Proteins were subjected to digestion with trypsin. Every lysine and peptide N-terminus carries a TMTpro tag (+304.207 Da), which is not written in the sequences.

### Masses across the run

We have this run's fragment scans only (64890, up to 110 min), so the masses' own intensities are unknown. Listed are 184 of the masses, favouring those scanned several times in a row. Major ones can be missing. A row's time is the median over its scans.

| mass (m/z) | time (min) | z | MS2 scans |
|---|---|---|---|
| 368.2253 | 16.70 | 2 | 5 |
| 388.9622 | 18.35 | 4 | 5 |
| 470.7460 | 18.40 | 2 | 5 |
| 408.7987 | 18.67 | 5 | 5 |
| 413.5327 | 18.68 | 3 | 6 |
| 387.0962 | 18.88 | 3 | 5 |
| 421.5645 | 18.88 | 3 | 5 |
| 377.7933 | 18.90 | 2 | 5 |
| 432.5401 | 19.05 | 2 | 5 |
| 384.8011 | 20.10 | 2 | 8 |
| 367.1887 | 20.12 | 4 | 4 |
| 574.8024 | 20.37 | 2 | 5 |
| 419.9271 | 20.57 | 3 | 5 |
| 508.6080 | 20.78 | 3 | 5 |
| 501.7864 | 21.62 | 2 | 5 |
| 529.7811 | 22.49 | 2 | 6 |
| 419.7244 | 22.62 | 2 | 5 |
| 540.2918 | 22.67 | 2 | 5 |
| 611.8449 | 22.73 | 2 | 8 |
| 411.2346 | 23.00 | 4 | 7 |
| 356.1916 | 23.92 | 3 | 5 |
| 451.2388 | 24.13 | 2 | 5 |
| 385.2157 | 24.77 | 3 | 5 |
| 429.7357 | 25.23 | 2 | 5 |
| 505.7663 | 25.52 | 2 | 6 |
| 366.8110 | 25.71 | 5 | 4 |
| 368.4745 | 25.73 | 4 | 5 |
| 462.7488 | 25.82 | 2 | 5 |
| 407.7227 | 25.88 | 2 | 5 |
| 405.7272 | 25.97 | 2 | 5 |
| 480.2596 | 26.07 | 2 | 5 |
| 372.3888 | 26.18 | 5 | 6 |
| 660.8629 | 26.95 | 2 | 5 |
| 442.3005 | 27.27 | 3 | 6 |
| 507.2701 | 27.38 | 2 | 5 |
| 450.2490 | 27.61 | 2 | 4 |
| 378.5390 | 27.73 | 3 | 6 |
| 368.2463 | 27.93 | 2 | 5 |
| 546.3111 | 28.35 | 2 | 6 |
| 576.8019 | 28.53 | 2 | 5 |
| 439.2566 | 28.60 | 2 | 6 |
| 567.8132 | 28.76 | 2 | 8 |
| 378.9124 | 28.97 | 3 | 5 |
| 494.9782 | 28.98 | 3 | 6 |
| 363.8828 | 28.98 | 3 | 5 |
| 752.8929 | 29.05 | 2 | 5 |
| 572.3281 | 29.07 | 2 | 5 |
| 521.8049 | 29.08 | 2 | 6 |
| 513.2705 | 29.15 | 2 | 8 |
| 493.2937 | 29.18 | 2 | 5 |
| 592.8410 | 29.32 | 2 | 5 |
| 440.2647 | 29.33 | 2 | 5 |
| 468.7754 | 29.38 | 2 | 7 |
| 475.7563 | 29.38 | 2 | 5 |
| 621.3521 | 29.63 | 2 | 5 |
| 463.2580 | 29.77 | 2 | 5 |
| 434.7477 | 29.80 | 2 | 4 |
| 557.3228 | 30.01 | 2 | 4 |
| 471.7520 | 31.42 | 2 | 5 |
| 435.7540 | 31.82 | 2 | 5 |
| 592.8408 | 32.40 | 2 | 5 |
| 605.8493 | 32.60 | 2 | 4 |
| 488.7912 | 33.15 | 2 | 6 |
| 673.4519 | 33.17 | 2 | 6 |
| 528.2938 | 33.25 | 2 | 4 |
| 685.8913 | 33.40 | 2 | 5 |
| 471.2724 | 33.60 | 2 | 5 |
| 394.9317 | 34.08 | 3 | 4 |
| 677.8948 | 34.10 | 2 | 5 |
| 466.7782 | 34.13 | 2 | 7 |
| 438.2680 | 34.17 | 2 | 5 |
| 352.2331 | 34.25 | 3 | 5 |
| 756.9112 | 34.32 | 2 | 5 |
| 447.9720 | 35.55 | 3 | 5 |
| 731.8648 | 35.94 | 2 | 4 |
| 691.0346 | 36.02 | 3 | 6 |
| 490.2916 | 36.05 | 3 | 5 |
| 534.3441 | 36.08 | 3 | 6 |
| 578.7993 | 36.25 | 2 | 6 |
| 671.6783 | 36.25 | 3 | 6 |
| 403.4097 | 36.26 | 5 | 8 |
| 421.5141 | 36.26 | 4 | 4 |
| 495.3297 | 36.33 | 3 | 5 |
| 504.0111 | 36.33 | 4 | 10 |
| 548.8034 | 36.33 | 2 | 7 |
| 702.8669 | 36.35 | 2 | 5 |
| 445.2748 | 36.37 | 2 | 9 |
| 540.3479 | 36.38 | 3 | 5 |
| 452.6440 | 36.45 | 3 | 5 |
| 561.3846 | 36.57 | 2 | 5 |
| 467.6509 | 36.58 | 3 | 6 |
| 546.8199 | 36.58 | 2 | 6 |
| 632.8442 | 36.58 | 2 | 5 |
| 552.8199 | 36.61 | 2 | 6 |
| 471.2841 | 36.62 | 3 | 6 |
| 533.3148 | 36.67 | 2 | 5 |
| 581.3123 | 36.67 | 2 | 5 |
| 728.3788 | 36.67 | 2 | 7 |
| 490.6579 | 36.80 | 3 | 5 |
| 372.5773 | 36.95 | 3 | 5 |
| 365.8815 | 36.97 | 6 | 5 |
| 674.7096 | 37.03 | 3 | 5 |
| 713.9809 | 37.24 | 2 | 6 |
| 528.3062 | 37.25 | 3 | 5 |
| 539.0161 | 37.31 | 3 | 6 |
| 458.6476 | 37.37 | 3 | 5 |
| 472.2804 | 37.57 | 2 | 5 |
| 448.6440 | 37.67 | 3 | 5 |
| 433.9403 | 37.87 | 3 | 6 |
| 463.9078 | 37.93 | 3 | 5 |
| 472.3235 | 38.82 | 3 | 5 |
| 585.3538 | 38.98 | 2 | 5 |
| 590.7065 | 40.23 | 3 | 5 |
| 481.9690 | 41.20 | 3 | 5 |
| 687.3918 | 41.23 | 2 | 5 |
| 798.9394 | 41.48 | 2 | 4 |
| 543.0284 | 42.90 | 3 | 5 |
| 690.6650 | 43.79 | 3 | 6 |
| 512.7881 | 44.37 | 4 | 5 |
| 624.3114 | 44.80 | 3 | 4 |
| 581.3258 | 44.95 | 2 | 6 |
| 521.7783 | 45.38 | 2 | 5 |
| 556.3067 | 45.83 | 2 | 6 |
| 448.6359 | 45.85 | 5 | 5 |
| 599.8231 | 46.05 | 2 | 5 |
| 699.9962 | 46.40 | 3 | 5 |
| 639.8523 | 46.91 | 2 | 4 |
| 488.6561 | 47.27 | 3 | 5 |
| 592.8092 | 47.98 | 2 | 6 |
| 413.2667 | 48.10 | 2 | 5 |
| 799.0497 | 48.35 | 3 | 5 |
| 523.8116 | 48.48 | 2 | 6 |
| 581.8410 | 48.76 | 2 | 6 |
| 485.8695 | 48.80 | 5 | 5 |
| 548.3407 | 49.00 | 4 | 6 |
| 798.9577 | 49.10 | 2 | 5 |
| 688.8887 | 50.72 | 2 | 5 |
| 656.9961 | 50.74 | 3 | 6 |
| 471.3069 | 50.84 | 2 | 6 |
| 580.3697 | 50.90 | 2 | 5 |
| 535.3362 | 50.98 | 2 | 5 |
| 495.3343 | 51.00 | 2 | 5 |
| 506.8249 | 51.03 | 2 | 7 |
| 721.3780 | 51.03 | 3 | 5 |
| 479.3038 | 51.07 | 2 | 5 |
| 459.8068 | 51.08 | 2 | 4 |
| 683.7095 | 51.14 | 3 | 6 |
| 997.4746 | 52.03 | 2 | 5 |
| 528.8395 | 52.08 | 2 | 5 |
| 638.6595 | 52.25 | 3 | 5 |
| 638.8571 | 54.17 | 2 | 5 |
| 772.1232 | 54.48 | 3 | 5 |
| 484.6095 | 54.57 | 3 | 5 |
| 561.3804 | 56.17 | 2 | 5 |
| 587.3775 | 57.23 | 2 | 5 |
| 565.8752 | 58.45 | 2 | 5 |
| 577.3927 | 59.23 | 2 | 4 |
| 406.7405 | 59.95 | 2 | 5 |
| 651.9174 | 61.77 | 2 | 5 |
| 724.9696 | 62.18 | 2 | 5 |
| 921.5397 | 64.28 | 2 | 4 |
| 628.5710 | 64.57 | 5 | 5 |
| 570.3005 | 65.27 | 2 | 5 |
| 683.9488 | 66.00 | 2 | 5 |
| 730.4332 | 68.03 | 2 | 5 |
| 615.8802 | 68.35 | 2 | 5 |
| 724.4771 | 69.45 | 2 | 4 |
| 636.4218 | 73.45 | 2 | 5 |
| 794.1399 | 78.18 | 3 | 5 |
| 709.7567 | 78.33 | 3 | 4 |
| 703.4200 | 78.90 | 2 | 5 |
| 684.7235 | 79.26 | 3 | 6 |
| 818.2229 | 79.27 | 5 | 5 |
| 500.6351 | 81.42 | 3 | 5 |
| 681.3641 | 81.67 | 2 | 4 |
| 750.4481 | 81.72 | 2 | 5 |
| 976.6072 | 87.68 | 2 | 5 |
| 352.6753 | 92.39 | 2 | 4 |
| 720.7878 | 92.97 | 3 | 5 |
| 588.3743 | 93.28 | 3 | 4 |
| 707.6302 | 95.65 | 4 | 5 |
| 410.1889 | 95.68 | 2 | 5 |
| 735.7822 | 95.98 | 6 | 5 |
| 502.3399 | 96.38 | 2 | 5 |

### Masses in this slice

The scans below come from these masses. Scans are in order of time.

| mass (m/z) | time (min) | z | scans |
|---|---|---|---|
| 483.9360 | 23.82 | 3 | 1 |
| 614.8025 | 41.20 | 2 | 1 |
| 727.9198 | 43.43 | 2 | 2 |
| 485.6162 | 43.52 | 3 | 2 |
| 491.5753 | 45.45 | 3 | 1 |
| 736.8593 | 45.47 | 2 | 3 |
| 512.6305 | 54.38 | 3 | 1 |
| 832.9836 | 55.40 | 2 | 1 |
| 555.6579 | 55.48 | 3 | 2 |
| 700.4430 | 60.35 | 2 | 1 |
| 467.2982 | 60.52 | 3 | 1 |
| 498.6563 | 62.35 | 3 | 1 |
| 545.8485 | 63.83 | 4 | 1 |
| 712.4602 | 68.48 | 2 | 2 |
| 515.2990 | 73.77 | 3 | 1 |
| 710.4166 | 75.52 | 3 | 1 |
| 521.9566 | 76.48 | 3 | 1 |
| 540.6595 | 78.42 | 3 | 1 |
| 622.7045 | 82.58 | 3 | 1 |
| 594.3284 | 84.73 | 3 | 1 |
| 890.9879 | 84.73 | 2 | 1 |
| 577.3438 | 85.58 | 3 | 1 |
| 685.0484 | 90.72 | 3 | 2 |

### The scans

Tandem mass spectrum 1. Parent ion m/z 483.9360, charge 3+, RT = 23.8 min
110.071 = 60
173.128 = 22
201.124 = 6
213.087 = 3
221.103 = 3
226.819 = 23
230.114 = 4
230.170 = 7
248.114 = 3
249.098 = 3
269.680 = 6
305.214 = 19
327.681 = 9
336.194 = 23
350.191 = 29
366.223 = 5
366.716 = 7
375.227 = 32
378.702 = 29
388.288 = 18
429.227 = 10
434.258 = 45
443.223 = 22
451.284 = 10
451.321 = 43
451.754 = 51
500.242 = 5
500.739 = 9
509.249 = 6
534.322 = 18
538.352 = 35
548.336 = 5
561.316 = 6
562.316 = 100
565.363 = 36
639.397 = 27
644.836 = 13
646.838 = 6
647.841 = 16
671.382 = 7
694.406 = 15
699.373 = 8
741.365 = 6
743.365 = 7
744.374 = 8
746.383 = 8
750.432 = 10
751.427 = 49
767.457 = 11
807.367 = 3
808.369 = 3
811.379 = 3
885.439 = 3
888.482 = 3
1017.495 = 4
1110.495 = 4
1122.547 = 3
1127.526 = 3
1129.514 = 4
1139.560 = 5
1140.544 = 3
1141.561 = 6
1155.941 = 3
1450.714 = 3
Sequences that fit:
1. EQHGENK	99%
What each peak is:
Imm-H 110.071
cleaved tag 305.214
b3^2+ 350.191
b4^2+ 378.702
b1 434.258
b5^2+ 443.223
y1 451.321
b6^2+ 500.242
a2 534.322
y2-NH3 548.336
b2 562.316
y2 565.363
a3 671.382
y3 694.406
b3 699.373
y4 751.427
b5 885.439
y5 888.482

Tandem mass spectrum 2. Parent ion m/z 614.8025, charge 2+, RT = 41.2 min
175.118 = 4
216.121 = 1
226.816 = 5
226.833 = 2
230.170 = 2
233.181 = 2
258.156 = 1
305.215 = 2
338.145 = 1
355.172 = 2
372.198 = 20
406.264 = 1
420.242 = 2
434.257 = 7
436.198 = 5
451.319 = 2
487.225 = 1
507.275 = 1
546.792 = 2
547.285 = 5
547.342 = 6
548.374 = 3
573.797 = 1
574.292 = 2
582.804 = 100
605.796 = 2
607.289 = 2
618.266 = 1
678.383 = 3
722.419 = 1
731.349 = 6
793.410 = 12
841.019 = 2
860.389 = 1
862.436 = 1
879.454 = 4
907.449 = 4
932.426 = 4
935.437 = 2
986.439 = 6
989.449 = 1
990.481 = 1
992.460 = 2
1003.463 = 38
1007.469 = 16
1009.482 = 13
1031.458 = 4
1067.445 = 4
Sequences that fit:
1. ELMDNM(ox)R	90%
What each peak is:
y1 175.118
y2-CH4SO 258.156
cleaved tag 305.215
y3-CH4SO 372.198
a1 406.264
b1 434.257
y3 436.198
y4-CH4SO 487.225
b2 547.342
precursor-CH4SO^2+ 582.804
precursor-H2O^2+ 605.796
y5-CH4SO 618.266
b3 678.383
y6-CH4SO 731.349
b4 793.410
a5 879.454
b5 907.449

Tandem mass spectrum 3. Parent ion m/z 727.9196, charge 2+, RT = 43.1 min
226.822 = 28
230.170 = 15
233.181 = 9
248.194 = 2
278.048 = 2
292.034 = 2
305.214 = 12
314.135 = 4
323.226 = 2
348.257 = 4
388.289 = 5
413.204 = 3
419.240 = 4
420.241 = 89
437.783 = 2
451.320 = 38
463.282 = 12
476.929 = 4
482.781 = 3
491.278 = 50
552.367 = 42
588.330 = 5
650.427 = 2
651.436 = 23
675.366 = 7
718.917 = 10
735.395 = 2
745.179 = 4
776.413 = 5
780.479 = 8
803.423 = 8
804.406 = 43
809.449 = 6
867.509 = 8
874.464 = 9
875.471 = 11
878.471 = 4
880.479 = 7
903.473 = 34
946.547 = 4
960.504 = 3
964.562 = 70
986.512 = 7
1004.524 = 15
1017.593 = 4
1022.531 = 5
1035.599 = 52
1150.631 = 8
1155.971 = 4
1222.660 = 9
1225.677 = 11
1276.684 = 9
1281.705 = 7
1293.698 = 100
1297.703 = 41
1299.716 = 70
Sequences that fit:
1. DAPSEVTK	99%
What each peak is:
cleaved tag 305.214
int(PSE) 314.135
int(PSEV) 413.204
b1 420.241
y1 451.320
a2 463.282
y6^2+ 482.781
b2 491.278
y2 552.367
b3 588.330
y3 651.436
b4 675.366
precursor-H2O^2+ 718.917
a5 776.413
y4 780.479
b5 804.406
y5 867.509
b6 903.473
y6-H2O 946.547
y6 964.562
b7-H2O 986.512
b7 1004.524
y7-H2O 1017.593
y7 1035.599

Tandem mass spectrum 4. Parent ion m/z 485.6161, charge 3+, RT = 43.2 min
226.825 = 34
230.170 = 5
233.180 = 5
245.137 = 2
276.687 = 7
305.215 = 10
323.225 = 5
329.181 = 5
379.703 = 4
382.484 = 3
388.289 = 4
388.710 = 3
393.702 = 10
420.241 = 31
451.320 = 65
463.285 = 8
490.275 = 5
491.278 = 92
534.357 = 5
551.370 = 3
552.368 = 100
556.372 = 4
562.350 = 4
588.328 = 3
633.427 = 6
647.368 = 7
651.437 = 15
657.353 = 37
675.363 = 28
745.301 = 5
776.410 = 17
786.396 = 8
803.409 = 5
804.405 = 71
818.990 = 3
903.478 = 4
Same neutral mass as scan 3, in a different charge state and at about the same time. Recurring here: that scan's b2, b3, b4, b5, b6, y1, y2 and y3.
Sequences that fit:
1. DAPSEVTK	99%
What each peak is:
y2^2+ 276.687
cleaved tag 305.215
b1 420.241
y1 451.320
a2 463.285
b2 491.278
y2-H2O 534.357
y2 552.368
b3 588.328
y3-H2O 633.427
a4 647.368
y3 651.437
b4-H2O 657.353
b4 675.363
a5 776.410
b5-H2O 786.396
b5 804.405
b6 903.478

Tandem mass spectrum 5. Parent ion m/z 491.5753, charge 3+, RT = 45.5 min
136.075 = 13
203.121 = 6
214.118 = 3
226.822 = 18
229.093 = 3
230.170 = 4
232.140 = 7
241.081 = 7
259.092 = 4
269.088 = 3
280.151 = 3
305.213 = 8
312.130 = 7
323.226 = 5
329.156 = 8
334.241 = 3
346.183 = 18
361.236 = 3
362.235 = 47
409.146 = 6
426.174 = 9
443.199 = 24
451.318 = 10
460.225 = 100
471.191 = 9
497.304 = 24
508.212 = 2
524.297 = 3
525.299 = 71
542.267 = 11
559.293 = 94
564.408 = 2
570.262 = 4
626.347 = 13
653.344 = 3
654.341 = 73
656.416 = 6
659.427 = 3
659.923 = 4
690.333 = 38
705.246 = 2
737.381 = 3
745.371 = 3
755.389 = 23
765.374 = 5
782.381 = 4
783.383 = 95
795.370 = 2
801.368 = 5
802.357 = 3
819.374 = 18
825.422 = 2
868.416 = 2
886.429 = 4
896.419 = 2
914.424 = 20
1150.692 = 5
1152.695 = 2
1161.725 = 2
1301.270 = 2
Sequences that fit:
1. GYEEMVNNGR	99%
What each peak is:
Imm-Y 136.075
int(VN) 214.118
int(NN) 229.093
y2 232.140
int(EE-H2O) 241.081
int(EE) 259.092
y5^2+ 280.151
cleaved tag 305.213
y3-NH3 329.156
a1 334.241
y3 346.183
b1 362.235
y4-NH3 443.199
y4 460.225
a2 497.304
b2 525.299
y5-NH3 542.267
y5 559.293
a3 626.347
b3 654.341
y6 690.333
a4 755.389
b4-H2O 765.374
b4 783.383
y7-H2O 801.368
y7-NH3 802.357
y7 819.374
a5 886.429
b5-H2O 896.419
b5 914.424

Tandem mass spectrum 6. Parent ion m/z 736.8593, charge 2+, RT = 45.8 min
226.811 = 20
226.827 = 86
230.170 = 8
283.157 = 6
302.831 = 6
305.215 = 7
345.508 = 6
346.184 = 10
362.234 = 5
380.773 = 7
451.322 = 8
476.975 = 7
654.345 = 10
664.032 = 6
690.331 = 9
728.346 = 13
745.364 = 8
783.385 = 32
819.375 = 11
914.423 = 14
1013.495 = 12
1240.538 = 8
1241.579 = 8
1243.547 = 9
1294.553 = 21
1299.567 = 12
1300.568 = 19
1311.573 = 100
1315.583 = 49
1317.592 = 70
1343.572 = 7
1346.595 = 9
Same neutral mass as scan 5, at another charge and at about the same time. Recurring here: scan 5's b1, b3, b4, b5, y3, y6 and y7.
Sequences that fit:
1. GYEEMVNNGR	99%
What each peak is:
cleaved tag 305.215
y3 346.184
b1 362.234
b3 654.345
y6 690.331
precursor-NH3^2+ 728.346
b4 783.385
y7 819.375
b5 914.423
b6 1013.495
b8 1241.579

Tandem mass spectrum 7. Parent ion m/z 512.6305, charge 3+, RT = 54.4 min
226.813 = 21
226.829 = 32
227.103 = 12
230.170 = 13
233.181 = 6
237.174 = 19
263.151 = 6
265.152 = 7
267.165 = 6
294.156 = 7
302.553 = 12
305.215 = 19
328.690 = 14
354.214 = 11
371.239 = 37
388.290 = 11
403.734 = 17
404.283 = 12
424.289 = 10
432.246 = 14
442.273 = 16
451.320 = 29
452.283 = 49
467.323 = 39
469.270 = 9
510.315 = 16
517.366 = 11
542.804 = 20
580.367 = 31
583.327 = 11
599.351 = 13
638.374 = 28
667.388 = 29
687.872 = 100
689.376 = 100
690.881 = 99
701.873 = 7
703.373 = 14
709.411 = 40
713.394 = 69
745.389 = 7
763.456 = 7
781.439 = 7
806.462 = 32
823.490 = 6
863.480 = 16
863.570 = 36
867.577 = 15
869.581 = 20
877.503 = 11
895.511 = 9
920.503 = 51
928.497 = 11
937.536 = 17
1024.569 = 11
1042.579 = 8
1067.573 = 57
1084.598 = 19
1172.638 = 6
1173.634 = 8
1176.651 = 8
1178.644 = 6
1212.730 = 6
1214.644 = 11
Sequences that fit:
1. FFGGPAQRPVR	90%
What each peak is:
cleaved tag 305.215
y3-NH3 354.214
y3 371.239
y7-NH3^2+ 403.734
a1 424.289
y8-NH3^2+ 432.246
b1 452.283
y9^2+ 469.270
y4-NH3 510.315
y10^2+ 542.804
b8^2+ 583.327
b2 599.351
y6-NH3 709.411
b4 713.394
y7-NH3 806.462
y7 823.490
b6-H2O 863.480
y9-NH3 920.503
y9 937.536
y10-NH3 1067.573
y10 1084.598

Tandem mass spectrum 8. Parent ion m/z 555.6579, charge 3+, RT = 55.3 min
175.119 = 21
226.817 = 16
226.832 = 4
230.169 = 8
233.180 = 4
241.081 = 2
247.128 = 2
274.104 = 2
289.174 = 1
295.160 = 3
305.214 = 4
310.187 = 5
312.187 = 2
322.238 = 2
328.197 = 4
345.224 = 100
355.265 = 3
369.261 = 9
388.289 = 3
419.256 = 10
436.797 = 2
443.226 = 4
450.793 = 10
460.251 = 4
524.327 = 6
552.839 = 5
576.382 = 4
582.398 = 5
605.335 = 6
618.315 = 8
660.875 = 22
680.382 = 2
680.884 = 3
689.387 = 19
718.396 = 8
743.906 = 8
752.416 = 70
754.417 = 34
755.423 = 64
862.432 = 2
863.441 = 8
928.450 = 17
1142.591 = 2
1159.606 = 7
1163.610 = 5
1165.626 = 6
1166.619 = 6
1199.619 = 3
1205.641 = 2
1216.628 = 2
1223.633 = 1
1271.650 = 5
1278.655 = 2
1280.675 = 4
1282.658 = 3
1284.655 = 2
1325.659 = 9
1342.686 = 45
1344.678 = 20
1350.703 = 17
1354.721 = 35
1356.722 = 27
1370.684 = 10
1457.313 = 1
Sequences that fit:
1. KYFGTDGIR	99%
What each peak is:
y1 175.119
int(GTD) 274.104
cleaved tag 305.214
y3-NH3 328.197
y3 345.224
b1^2+ 369.261
y4-NH3 443.226
b2^2+ 450.793
y4 460.251
b3^2+ 524.327
b4^2+ 552.839
y6 618.315
b6^2+ 660.875
b7-H2O^2+ 680.382
b7-H2O^2+ isotope 680.884
b7^2+ 689.387
y8 928.450

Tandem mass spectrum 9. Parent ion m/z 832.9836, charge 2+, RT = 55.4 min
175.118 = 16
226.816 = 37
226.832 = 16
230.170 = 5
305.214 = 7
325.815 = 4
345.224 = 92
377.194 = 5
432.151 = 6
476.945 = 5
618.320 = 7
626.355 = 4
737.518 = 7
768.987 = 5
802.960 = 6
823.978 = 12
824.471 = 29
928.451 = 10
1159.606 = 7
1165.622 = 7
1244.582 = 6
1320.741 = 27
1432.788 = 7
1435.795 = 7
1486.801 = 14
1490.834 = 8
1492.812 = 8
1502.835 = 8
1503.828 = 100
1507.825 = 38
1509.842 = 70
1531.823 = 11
The same neutral mass as scan 8, at another charge and at about the same time. The peaks in common include scan 8's y1, y3, y6 and y8.
Sequences that fit:
1. KYFGTDGIR	90%
What each peak is:
y1 175.118
cleaved tag 305.214
y3 345.224
y6 618.320
b1 737.518
precursor-H2O^2+ 823.978
precursor-NH3^2+ 824.471
y8 928.451
b6 1320.741
b8 1490.834

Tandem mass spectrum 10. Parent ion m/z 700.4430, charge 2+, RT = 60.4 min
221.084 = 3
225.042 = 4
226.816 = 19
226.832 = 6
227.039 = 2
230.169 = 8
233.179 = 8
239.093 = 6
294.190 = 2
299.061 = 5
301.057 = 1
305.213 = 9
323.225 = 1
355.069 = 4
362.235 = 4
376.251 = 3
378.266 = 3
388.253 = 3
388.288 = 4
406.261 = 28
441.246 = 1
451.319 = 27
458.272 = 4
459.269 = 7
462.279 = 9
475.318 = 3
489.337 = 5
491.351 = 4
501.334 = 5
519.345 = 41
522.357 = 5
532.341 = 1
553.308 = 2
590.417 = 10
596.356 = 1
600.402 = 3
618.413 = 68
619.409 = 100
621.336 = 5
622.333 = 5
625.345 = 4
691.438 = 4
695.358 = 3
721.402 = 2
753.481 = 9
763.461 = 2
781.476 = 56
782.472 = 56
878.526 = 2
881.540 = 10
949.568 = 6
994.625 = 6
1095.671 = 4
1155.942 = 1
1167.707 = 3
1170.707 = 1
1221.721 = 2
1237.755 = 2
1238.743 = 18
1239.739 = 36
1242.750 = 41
Sequences that fit:
1. TLVYPAK	99%
What each peak is:
cleaved tag 305.213
a1 378.266
b1 406.261
y1 451.319
a2 491.351
b2-H2O 501.334
b2 519.345
y2 522.357
a3 590.417
b3-H2O 600.402
b3 618.413
y3 619.409
precursor-H2O^2+ 691.438
a4 753.481
b4-H2O 763.461
b4 781.476
y4 782.472
b5 878.526
y5 881.540
b6 949.568
y6 994.625

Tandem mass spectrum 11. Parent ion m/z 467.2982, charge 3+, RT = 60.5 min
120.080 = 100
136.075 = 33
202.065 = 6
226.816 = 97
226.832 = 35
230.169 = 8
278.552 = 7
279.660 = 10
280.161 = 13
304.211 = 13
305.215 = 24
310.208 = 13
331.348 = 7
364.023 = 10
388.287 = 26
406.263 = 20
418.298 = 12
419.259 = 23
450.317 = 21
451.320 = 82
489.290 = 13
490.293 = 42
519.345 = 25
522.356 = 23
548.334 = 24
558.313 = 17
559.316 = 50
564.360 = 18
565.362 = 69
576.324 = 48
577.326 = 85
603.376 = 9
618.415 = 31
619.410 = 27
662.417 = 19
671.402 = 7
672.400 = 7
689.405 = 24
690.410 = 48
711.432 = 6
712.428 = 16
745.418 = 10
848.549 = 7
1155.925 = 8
The same neutral mass as scan 10, at another charge and at about the same time. Recurring here: scan 10's b1, b2, b3, y1, y2 and y3.
Sequences that fit:
1. TLVYPAK	95%
What each peak is:
Imm-Y 136.075
cleaved tag 305.215
y3^2+ 310.208
b1 406.263
y1 451.320
b2 519.345
y2 522.356
b3 618.415
y3 619.410

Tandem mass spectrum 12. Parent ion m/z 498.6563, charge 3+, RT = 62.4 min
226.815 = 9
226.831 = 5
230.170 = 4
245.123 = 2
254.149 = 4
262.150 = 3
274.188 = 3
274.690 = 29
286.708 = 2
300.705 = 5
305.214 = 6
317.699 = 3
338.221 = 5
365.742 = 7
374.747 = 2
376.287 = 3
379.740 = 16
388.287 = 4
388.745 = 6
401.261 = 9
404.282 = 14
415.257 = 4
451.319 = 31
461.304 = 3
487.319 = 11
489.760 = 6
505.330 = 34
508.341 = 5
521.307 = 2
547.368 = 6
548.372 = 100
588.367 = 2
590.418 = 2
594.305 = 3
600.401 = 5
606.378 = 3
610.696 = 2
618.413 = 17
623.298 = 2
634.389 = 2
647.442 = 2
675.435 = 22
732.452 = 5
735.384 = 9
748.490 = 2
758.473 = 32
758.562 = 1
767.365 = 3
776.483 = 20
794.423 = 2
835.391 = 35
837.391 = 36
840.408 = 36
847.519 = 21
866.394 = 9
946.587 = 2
Sequences that fit:
1. VTIGTAVPK	99%
What each peak is:
y2^2+ 274.690
cleaved tag 305.214
a1 376.287
y5-H2O^2+ 401.261
b1 404.282
y1 451.319
b2-H2O 487.319
b2 505.330
y2 548.372
a3 590.418
b3-H2O 600.401
b3 618.413
y3 647.442
b4 675.435
a5 748.490
b5-H2O 758.473
b5 776.483
b6 847.519
b7 946.587

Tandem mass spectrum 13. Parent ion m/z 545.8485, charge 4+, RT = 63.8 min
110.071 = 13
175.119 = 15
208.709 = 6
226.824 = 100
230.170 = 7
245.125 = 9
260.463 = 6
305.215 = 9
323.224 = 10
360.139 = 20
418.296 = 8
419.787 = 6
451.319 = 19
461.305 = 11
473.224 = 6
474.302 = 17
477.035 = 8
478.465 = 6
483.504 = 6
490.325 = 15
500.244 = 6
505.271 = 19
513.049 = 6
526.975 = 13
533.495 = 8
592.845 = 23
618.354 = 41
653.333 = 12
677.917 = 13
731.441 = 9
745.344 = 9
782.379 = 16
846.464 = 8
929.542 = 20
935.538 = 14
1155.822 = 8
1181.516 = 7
Sequences that fit: none found

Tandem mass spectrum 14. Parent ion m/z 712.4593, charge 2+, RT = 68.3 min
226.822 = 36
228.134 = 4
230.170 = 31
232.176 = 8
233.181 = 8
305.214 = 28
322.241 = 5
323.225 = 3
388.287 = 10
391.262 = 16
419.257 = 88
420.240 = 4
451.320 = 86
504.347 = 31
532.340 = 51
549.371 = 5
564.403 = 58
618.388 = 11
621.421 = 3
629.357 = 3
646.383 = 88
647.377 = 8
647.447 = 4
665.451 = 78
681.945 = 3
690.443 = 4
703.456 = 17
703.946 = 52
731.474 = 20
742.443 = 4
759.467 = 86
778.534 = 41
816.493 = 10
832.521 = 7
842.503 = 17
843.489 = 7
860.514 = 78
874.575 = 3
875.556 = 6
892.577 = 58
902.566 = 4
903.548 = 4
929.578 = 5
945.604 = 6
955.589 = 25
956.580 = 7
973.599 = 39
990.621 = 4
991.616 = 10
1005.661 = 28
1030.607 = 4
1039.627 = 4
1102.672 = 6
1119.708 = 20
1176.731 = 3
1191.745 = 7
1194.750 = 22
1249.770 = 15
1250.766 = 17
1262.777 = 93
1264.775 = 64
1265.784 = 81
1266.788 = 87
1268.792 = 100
Sequences that fit:
1. NINLTLK	99%
What each peak is:
int(IN) 228.134
cleaved tag 305.214
a1 391.262
b1 419.257
y1 451.320
a2 504.347
b2 532.340
y2 564.403
a3 618.388
b3-NH3 629.357
b3 646.383
y3 665.451
precursor-H2O^2+ 703.456
precursor-NH3^2+ 703.946
a4 731.474
b4-NH3 742.443
b4 759.467
y4 778.534
a5 832.521
b5-H2O 842.503
b5-NH3 843.489
b5 860.514
y5-H2O 874.575
y5-NH3 875.556
y5 892.577
a6 945.604
b6-H2O 955.589
b6-NH3 956.580
b6 973.599
y6 1005.661

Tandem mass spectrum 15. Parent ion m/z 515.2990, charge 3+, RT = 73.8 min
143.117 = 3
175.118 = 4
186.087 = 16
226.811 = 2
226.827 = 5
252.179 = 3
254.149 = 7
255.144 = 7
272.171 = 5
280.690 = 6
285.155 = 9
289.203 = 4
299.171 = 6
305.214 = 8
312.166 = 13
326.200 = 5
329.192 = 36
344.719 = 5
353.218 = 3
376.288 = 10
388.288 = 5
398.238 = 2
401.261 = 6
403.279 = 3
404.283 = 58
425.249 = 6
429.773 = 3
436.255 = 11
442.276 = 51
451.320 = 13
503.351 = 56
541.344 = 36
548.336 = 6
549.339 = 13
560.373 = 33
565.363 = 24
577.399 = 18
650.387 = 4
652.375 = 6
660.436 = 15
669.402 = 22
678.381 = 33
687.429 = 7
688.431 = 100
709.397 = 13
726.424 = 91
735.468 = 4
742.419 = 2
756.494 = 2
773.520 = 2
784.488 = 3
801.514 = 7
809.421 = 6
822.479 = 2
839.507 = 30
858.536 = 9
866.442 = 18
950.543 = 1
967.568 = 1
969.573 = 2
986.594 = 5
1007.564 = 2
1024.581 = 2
Sequences that fit:
1. MLEMGLNK	99%
What each peak is:
cleaved tag 305.214
y5-NH3^2+ 425.249
b1 436.255
y1 451.320
y2-NH3 548.336
b2 549.339
y2 565.363
a3 650.387
y3-H2O 660.436
b3 678.381
y4 735.468
b4 809.421
b5 866.442

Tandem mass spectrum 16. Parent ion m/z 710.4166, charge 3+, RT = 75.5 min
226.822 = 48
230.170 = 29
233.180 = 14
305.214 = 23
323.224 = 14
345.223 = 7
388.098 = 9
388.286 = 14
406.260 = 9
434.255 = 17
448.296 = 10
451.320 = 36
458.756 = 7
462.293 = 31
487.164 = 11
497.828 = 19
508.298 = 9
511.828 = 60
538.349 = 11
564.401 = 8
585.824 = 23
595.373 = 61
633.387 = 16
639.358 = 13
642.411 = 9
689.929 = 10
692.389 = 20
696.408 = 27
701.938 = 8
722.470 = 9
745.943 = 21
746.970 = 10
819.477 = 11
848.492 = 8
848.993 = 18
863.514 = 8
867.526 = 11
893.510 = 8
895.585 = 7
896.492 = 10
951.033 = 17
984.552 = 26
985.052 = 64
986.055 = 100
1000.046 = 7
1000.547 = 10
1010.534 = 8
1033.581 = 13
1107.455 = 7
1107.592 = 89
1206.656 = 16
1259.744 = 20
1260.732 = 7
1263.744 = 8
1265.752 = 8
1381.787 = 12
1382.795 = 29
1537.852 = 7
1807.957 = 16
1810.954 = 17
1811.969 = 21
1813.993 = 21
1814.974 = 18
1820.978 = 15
Sequences that fit:
1. EGKVPNSAVFFLGR	99%
What each peak is:
cleaved tag 305.214
y3 345.223
a1 406.260
b1 434.255
b3^2+ 462.293
b4^2+ 511.828
y5 639.358
b8^2+ 696.408
b9^2+ 745.943
b10^2+ 819.477
y13^2+ 848.492
a3 895.585
y8 896.492
y9 1010.534
y10 1107.592
y11 1206.656

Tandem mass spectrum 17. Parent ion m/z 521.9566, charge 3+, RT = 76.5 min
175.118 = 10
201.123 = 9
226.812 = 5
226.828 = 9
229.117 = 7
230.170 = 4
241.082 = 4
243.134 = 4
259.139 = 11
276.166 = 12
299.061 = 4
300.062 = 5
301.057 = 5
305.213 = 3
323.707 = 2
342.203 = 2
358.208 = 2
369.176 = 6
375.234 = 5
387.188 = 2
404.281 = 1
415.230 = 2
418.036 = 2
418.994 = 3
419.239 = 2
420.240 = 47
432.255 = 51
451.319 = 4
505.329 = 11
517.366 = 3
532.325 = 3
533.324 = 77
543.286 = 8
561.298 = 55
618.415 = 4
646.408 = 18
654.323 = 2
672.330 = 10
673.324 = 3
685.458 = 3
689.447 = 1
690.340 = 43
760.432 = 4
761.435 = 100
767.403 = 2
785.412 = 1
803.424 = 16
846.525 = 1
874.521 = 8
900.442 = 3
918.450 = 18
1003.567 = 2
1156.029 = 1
Sequences that fit:
1. DLLDLEEGVTR	99%
What each peak is:
y1 175.118
int(VT) 201.123
int(LD) 229.117
int(LE) 243.134
y2-NH3 259.139
y2 276.166
cleaved tag 305.213
int(LLD) 342.203
y3-NH3 358.208
y3 375.234
int(EGVT) 387.188
y4-NH3 415.230
b1 420.240
y4 432.255
a2 505.329
b2 533.324
y5-H2O 543.286
y5 561.298
a3 618.415
b3 646.408
y6-H2O 672.330
y6 690.340
b4 761.435
y7-H2O 785.412
y7 803.424
a5 846.525
b5 874.521
y8-H2O 900.442
y8 918.450
b6 1003.567

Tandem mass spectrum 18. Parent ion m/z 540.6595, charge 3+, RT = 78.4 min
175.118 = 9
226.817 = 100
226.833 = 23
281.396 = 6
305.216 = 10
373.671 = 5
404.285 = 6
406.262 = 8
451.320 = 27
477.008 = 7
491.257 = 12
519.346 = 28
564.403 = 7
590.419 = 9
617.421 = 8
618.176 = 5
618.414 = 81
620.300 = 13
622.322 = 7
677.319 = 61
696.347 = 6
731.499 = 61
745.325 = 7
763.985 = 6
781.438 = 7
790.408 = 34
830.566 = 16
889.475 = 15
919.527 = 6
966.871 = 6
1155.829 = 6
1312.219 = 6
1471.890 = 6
Sequences that fit:
1. TLVLVIGESTQR	99%
What each peak is:
y1 175.118
cleaved tag 305.216
b1 406.262
y4 491.257
b2 519.346
a3 590.419
b3 618.414
y5 620.300
y6 677.319
b4 731.499
y7 790.408
b5 830.566
y8 889.475

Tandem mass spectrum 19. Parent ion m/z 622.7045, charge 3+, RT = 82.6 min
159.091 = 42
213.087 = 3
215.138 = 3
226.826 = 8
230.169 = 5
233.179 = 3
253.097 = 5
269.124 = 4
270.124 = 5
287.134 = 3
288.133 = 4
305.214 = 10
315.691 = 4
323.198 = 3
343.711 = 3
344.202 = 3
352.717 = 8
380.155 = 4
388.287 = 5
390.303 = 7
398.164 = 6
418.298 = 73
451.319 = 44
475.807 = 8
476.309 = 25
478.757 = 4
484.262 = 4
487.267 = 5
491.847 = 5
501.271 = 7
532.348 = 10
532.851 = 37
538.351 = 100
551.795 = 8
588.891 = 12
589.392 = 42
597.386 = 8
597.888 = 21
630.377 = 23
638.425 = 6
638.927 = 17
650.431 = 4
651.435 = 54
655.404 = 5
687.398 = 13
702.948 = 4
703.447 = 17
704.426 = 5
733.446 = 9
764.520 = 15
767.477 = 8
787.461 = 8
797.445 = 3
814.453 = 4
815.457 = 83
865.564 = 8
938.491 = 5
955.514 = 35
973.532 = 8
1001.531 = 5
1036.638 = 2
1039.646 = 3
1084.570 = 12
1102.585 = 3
Sequences that fit:
1. LPDGQWTLISK	99%
What each peak is:
Imm-W 159.091
int(PD) 213.087
int(TL) 215.138
int(WT-H2O) 270.124
int(WT) 288.133
cleaved tag 305.214
a1 390.303
int(PDGQ) 398.164
b1 418.298
y1 451.319
y2 538.351
b3 630.377
y3 651.435
b4 687.398
y4 764.520
a5 787.461
b5-H2O 797.445
b5 815.457
y5 865.564
b6 1001.531
b7-H2O 1084.570
b7 1102.585

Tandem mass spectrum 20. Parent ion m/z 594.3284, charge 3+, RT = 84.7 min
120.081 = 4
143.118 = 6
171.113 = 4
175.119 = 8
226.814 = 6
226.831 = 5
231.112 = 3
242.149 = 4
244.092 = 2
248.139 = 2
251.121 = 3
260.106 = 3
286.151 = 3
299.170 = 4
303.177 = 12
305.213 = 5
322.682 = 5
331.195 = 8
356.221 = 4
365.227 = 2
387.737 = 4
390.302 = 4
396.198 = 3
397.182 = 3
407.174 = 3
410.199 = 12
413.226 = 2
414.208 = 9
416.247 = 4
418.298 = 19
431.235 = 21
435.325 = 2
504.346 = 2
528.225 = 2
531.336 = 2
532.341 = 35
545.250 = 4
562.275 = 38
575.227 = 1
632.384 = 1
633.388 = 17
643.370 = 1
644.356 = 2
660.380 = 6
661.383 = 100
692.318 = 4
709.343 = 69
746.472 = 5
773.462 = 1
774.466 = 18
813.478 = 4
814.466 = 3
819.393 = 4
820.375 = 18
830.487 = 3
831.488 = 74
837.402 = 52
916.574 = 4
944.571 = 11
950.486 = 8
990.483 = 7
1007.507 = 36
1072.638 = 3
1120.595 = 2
Sequences that fit:
1. LNELGLQFMQGAR	99%
What each peak is:
Imm-F 120.081
int(LG-CO) 143.118
int(LG) 171.113
y1 175.119
int(LQ) 242.149
int(NE) 244.092
int(MQ) 260.106
y3-NH3 286.151
int(GLQ) 299.170
y3 303.177
cleaved tag 305.213
a1 390.302
int(QFM) 407.174
y4-H2O 413.226
y4-NH3 414.208
b1 418.298
y4 431.235
a2 504.346
b2 532.341
y5-NH3 545.250
y5 562.275
a3 633.388
b3-H2O 643.370
b3-NH3 644.356
b3 661.383
y6-NH3 692.318
y6 709.343
a4 746.472
b4 774.466
b5-H2O 813.478
b5-NH3 814.466
y7-NH3 820.375
b5 831.488
y7 837.402
a6 916.574
b6 944.571
y8 950.486
y9-NH3 990.483
y9 1007.507
b7 1072.638
y10 1120.595

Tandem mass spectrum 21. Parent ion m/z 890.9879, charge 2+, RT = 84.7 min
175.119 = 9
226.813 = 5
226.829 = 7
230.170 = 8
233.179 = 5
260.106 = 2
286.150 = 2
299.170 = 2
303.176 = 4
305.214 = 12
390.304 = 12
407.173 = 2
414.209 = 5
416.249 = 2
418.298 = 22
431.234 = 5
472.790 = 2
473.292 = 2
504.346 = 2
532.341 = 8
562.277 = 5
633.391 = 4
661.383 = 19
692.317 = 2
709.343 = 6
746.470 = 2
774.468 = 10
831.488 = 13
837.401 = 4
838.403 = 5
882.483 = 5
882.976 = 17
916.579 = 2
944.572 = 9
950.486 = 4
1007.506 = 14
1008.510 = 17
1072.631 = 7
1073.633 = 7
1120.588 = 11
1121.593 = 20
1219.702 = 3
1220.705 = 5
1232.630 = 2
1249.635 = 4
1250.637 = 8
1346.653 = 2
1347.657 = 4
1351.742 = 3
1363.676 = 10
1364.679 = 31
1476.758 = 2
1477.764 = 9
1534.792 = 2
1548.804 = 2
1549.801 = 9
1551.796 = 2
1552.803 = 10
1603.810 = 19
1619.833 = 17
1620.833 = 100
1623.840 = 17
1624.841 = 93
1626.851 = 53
The same neutral mass as scan 20, in a different charge state and at about the same time. Recurring here: that scan's y3, y4, y5, y6, y7, y8, y9 and y10.
Sequences that fit:
1. LNELGLQFMQGAR	99%
What each peak is:
y1 175.119
y3-NH3 286.150
int(GLQ) 299.170
y3 303.176
cleaved tag 305.214
a1 390.304
int(QFM) 407.173
y4-NH3 414.209
b1 418.298
y4 431.234
a2 504.346
b2 532.341
y5 562.277
a3 633.391
b3 661.383
y6-NH3 692.317
y6 709.343
a4 746.470
b4 774.468
b5 831.488
y7 837.401
y7 isotope 838.403
a6 916.579
b6 944.572
y8 950.486
y9 1007.506
y9 isotope 1008.510
b7 1072.631
b7 isotope 1073.633
y10 1120.588
b8 1219.702
y11 1249.635
y12-NH3 1346.653
y12 1363.676

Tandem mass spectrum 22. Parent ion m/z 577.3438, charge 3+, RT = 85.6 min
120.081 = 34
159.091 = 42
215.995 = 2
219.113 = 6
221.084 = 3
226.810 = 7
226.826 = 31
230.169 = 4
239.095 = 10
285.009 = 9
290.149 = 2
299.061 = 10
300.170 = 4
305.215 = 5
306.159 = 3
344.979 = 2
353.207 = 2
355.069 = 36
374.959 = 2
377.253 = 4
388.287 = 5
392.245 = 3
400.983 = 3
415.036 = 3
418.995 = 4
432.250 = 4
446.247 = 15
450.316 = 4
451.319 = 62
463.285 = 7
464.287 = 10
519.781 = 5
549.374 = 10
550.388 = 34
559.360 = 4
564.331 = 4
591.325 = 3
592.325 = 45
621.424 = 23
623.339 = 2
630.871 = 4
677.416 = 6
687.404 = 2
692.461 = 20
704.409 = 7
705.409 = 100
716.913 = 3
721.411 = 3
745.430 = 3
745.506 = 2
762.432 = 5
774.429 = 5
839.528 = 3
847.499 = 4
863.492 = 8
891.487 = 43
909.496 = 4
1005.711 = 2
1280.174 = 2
Sequences that fit:
1. SAELWFAAVK	99%
What each peak is:
Imm-F 120.081
Imm-W 159.091
int(FA) 219.113
int(FAA) 290.149
int(LW) 300.170
cleaved tag 305.215
b1 392.245
y1 451.319
b2 463.285
y2 550.388
a3 564.331
b3 592.325
y3 621.424
a4 677.416
b4-H2O 687.404
y4 692.461
b4 705.409
y5 839.528
a5 863.492
b5 891.487

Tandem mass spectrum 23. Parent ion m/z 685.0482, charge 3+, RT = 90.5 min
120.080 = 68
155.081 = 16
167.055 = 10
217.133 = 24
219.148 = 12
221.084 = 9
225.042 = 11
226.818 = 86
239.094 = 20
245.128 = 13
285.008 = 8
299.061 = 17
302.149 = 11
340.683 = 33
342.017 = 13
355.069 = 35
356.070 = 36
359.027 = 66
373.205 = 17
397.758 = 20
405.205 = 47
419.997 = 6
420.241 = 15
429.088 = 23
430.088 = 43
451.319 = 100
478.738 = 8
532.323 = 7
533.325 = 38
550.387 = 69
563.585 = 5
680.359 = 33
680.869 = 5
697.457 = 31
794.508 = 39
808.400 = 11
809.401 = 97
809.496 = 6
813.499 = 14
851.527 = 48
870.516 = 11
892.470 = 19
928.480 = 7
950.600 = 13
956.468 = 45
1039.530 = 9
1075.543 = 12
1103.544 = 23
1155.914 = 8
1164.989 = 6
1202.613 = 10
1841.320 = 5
Sequences that fit:
1. DIM(ox)EFFVGPFVK	99%
What each peak is:
Imm-F 120.080
int(GP) 155.081
int(PF-CO) 217.133
int(PF) 245.128
int(GPF) 302.149
y4^2+ 397.758
b1 420.241
y1 451.319
b2 533.325
y2 550.387
b3 680.359
y3 697.457
y4 794.508
b4 809.401
y5 851.527
b5-CH4SO 892.470
a5 928.480
y6 950.600
b5 956.468
a6 1075.543
b6 1103.544
b7 1202.613

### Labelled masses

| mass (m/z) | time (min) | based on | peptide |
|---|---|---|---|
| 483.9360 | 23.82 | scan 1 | EQHGENK |
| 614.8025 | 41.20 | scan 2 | ELMDNM(ox)R |
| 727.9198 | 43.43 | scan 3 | DAPSEVTK |
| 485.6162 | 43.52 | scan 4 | DAPSEVTK |
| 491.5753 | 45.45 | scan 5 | GYEEMVNNGR |
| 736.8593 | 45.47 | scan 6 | GYEEMVNNGR |
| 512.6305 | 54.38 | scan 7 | FFGGPAQRPVR |
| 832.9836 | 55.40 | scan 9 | KYFGTDGIR |
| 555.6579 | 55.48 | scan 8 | KYFGTDGIR |
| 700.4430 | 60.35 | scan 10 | TLVYPAK |
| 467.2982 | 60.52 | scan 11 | TLVYPAK |
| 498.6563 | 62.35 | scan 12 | VTIGTAVPK |
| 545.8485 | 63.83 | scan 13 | unknown |
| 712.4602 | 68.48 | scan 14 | NINLTLK |
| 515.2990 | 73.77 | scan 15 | MLEMGLNK |
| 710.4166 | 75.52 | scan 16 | EGKVPNSAVFFLGR |
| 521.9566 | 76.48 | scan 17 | DLLDLEEGVTR |
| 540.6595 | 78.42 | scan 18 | TLVLVIGESTQR |
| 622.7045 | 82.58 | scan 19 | LPDGQWTLISK |
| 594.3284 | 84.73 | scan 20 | LNELGLQFMQGAR |
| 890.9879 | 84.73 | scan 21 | LNELGLQFMQGAR |
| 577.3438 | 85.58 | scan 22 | SAELWFAAVK |
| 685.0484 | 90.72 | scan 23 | DIM(ox)EFFVGPFVK |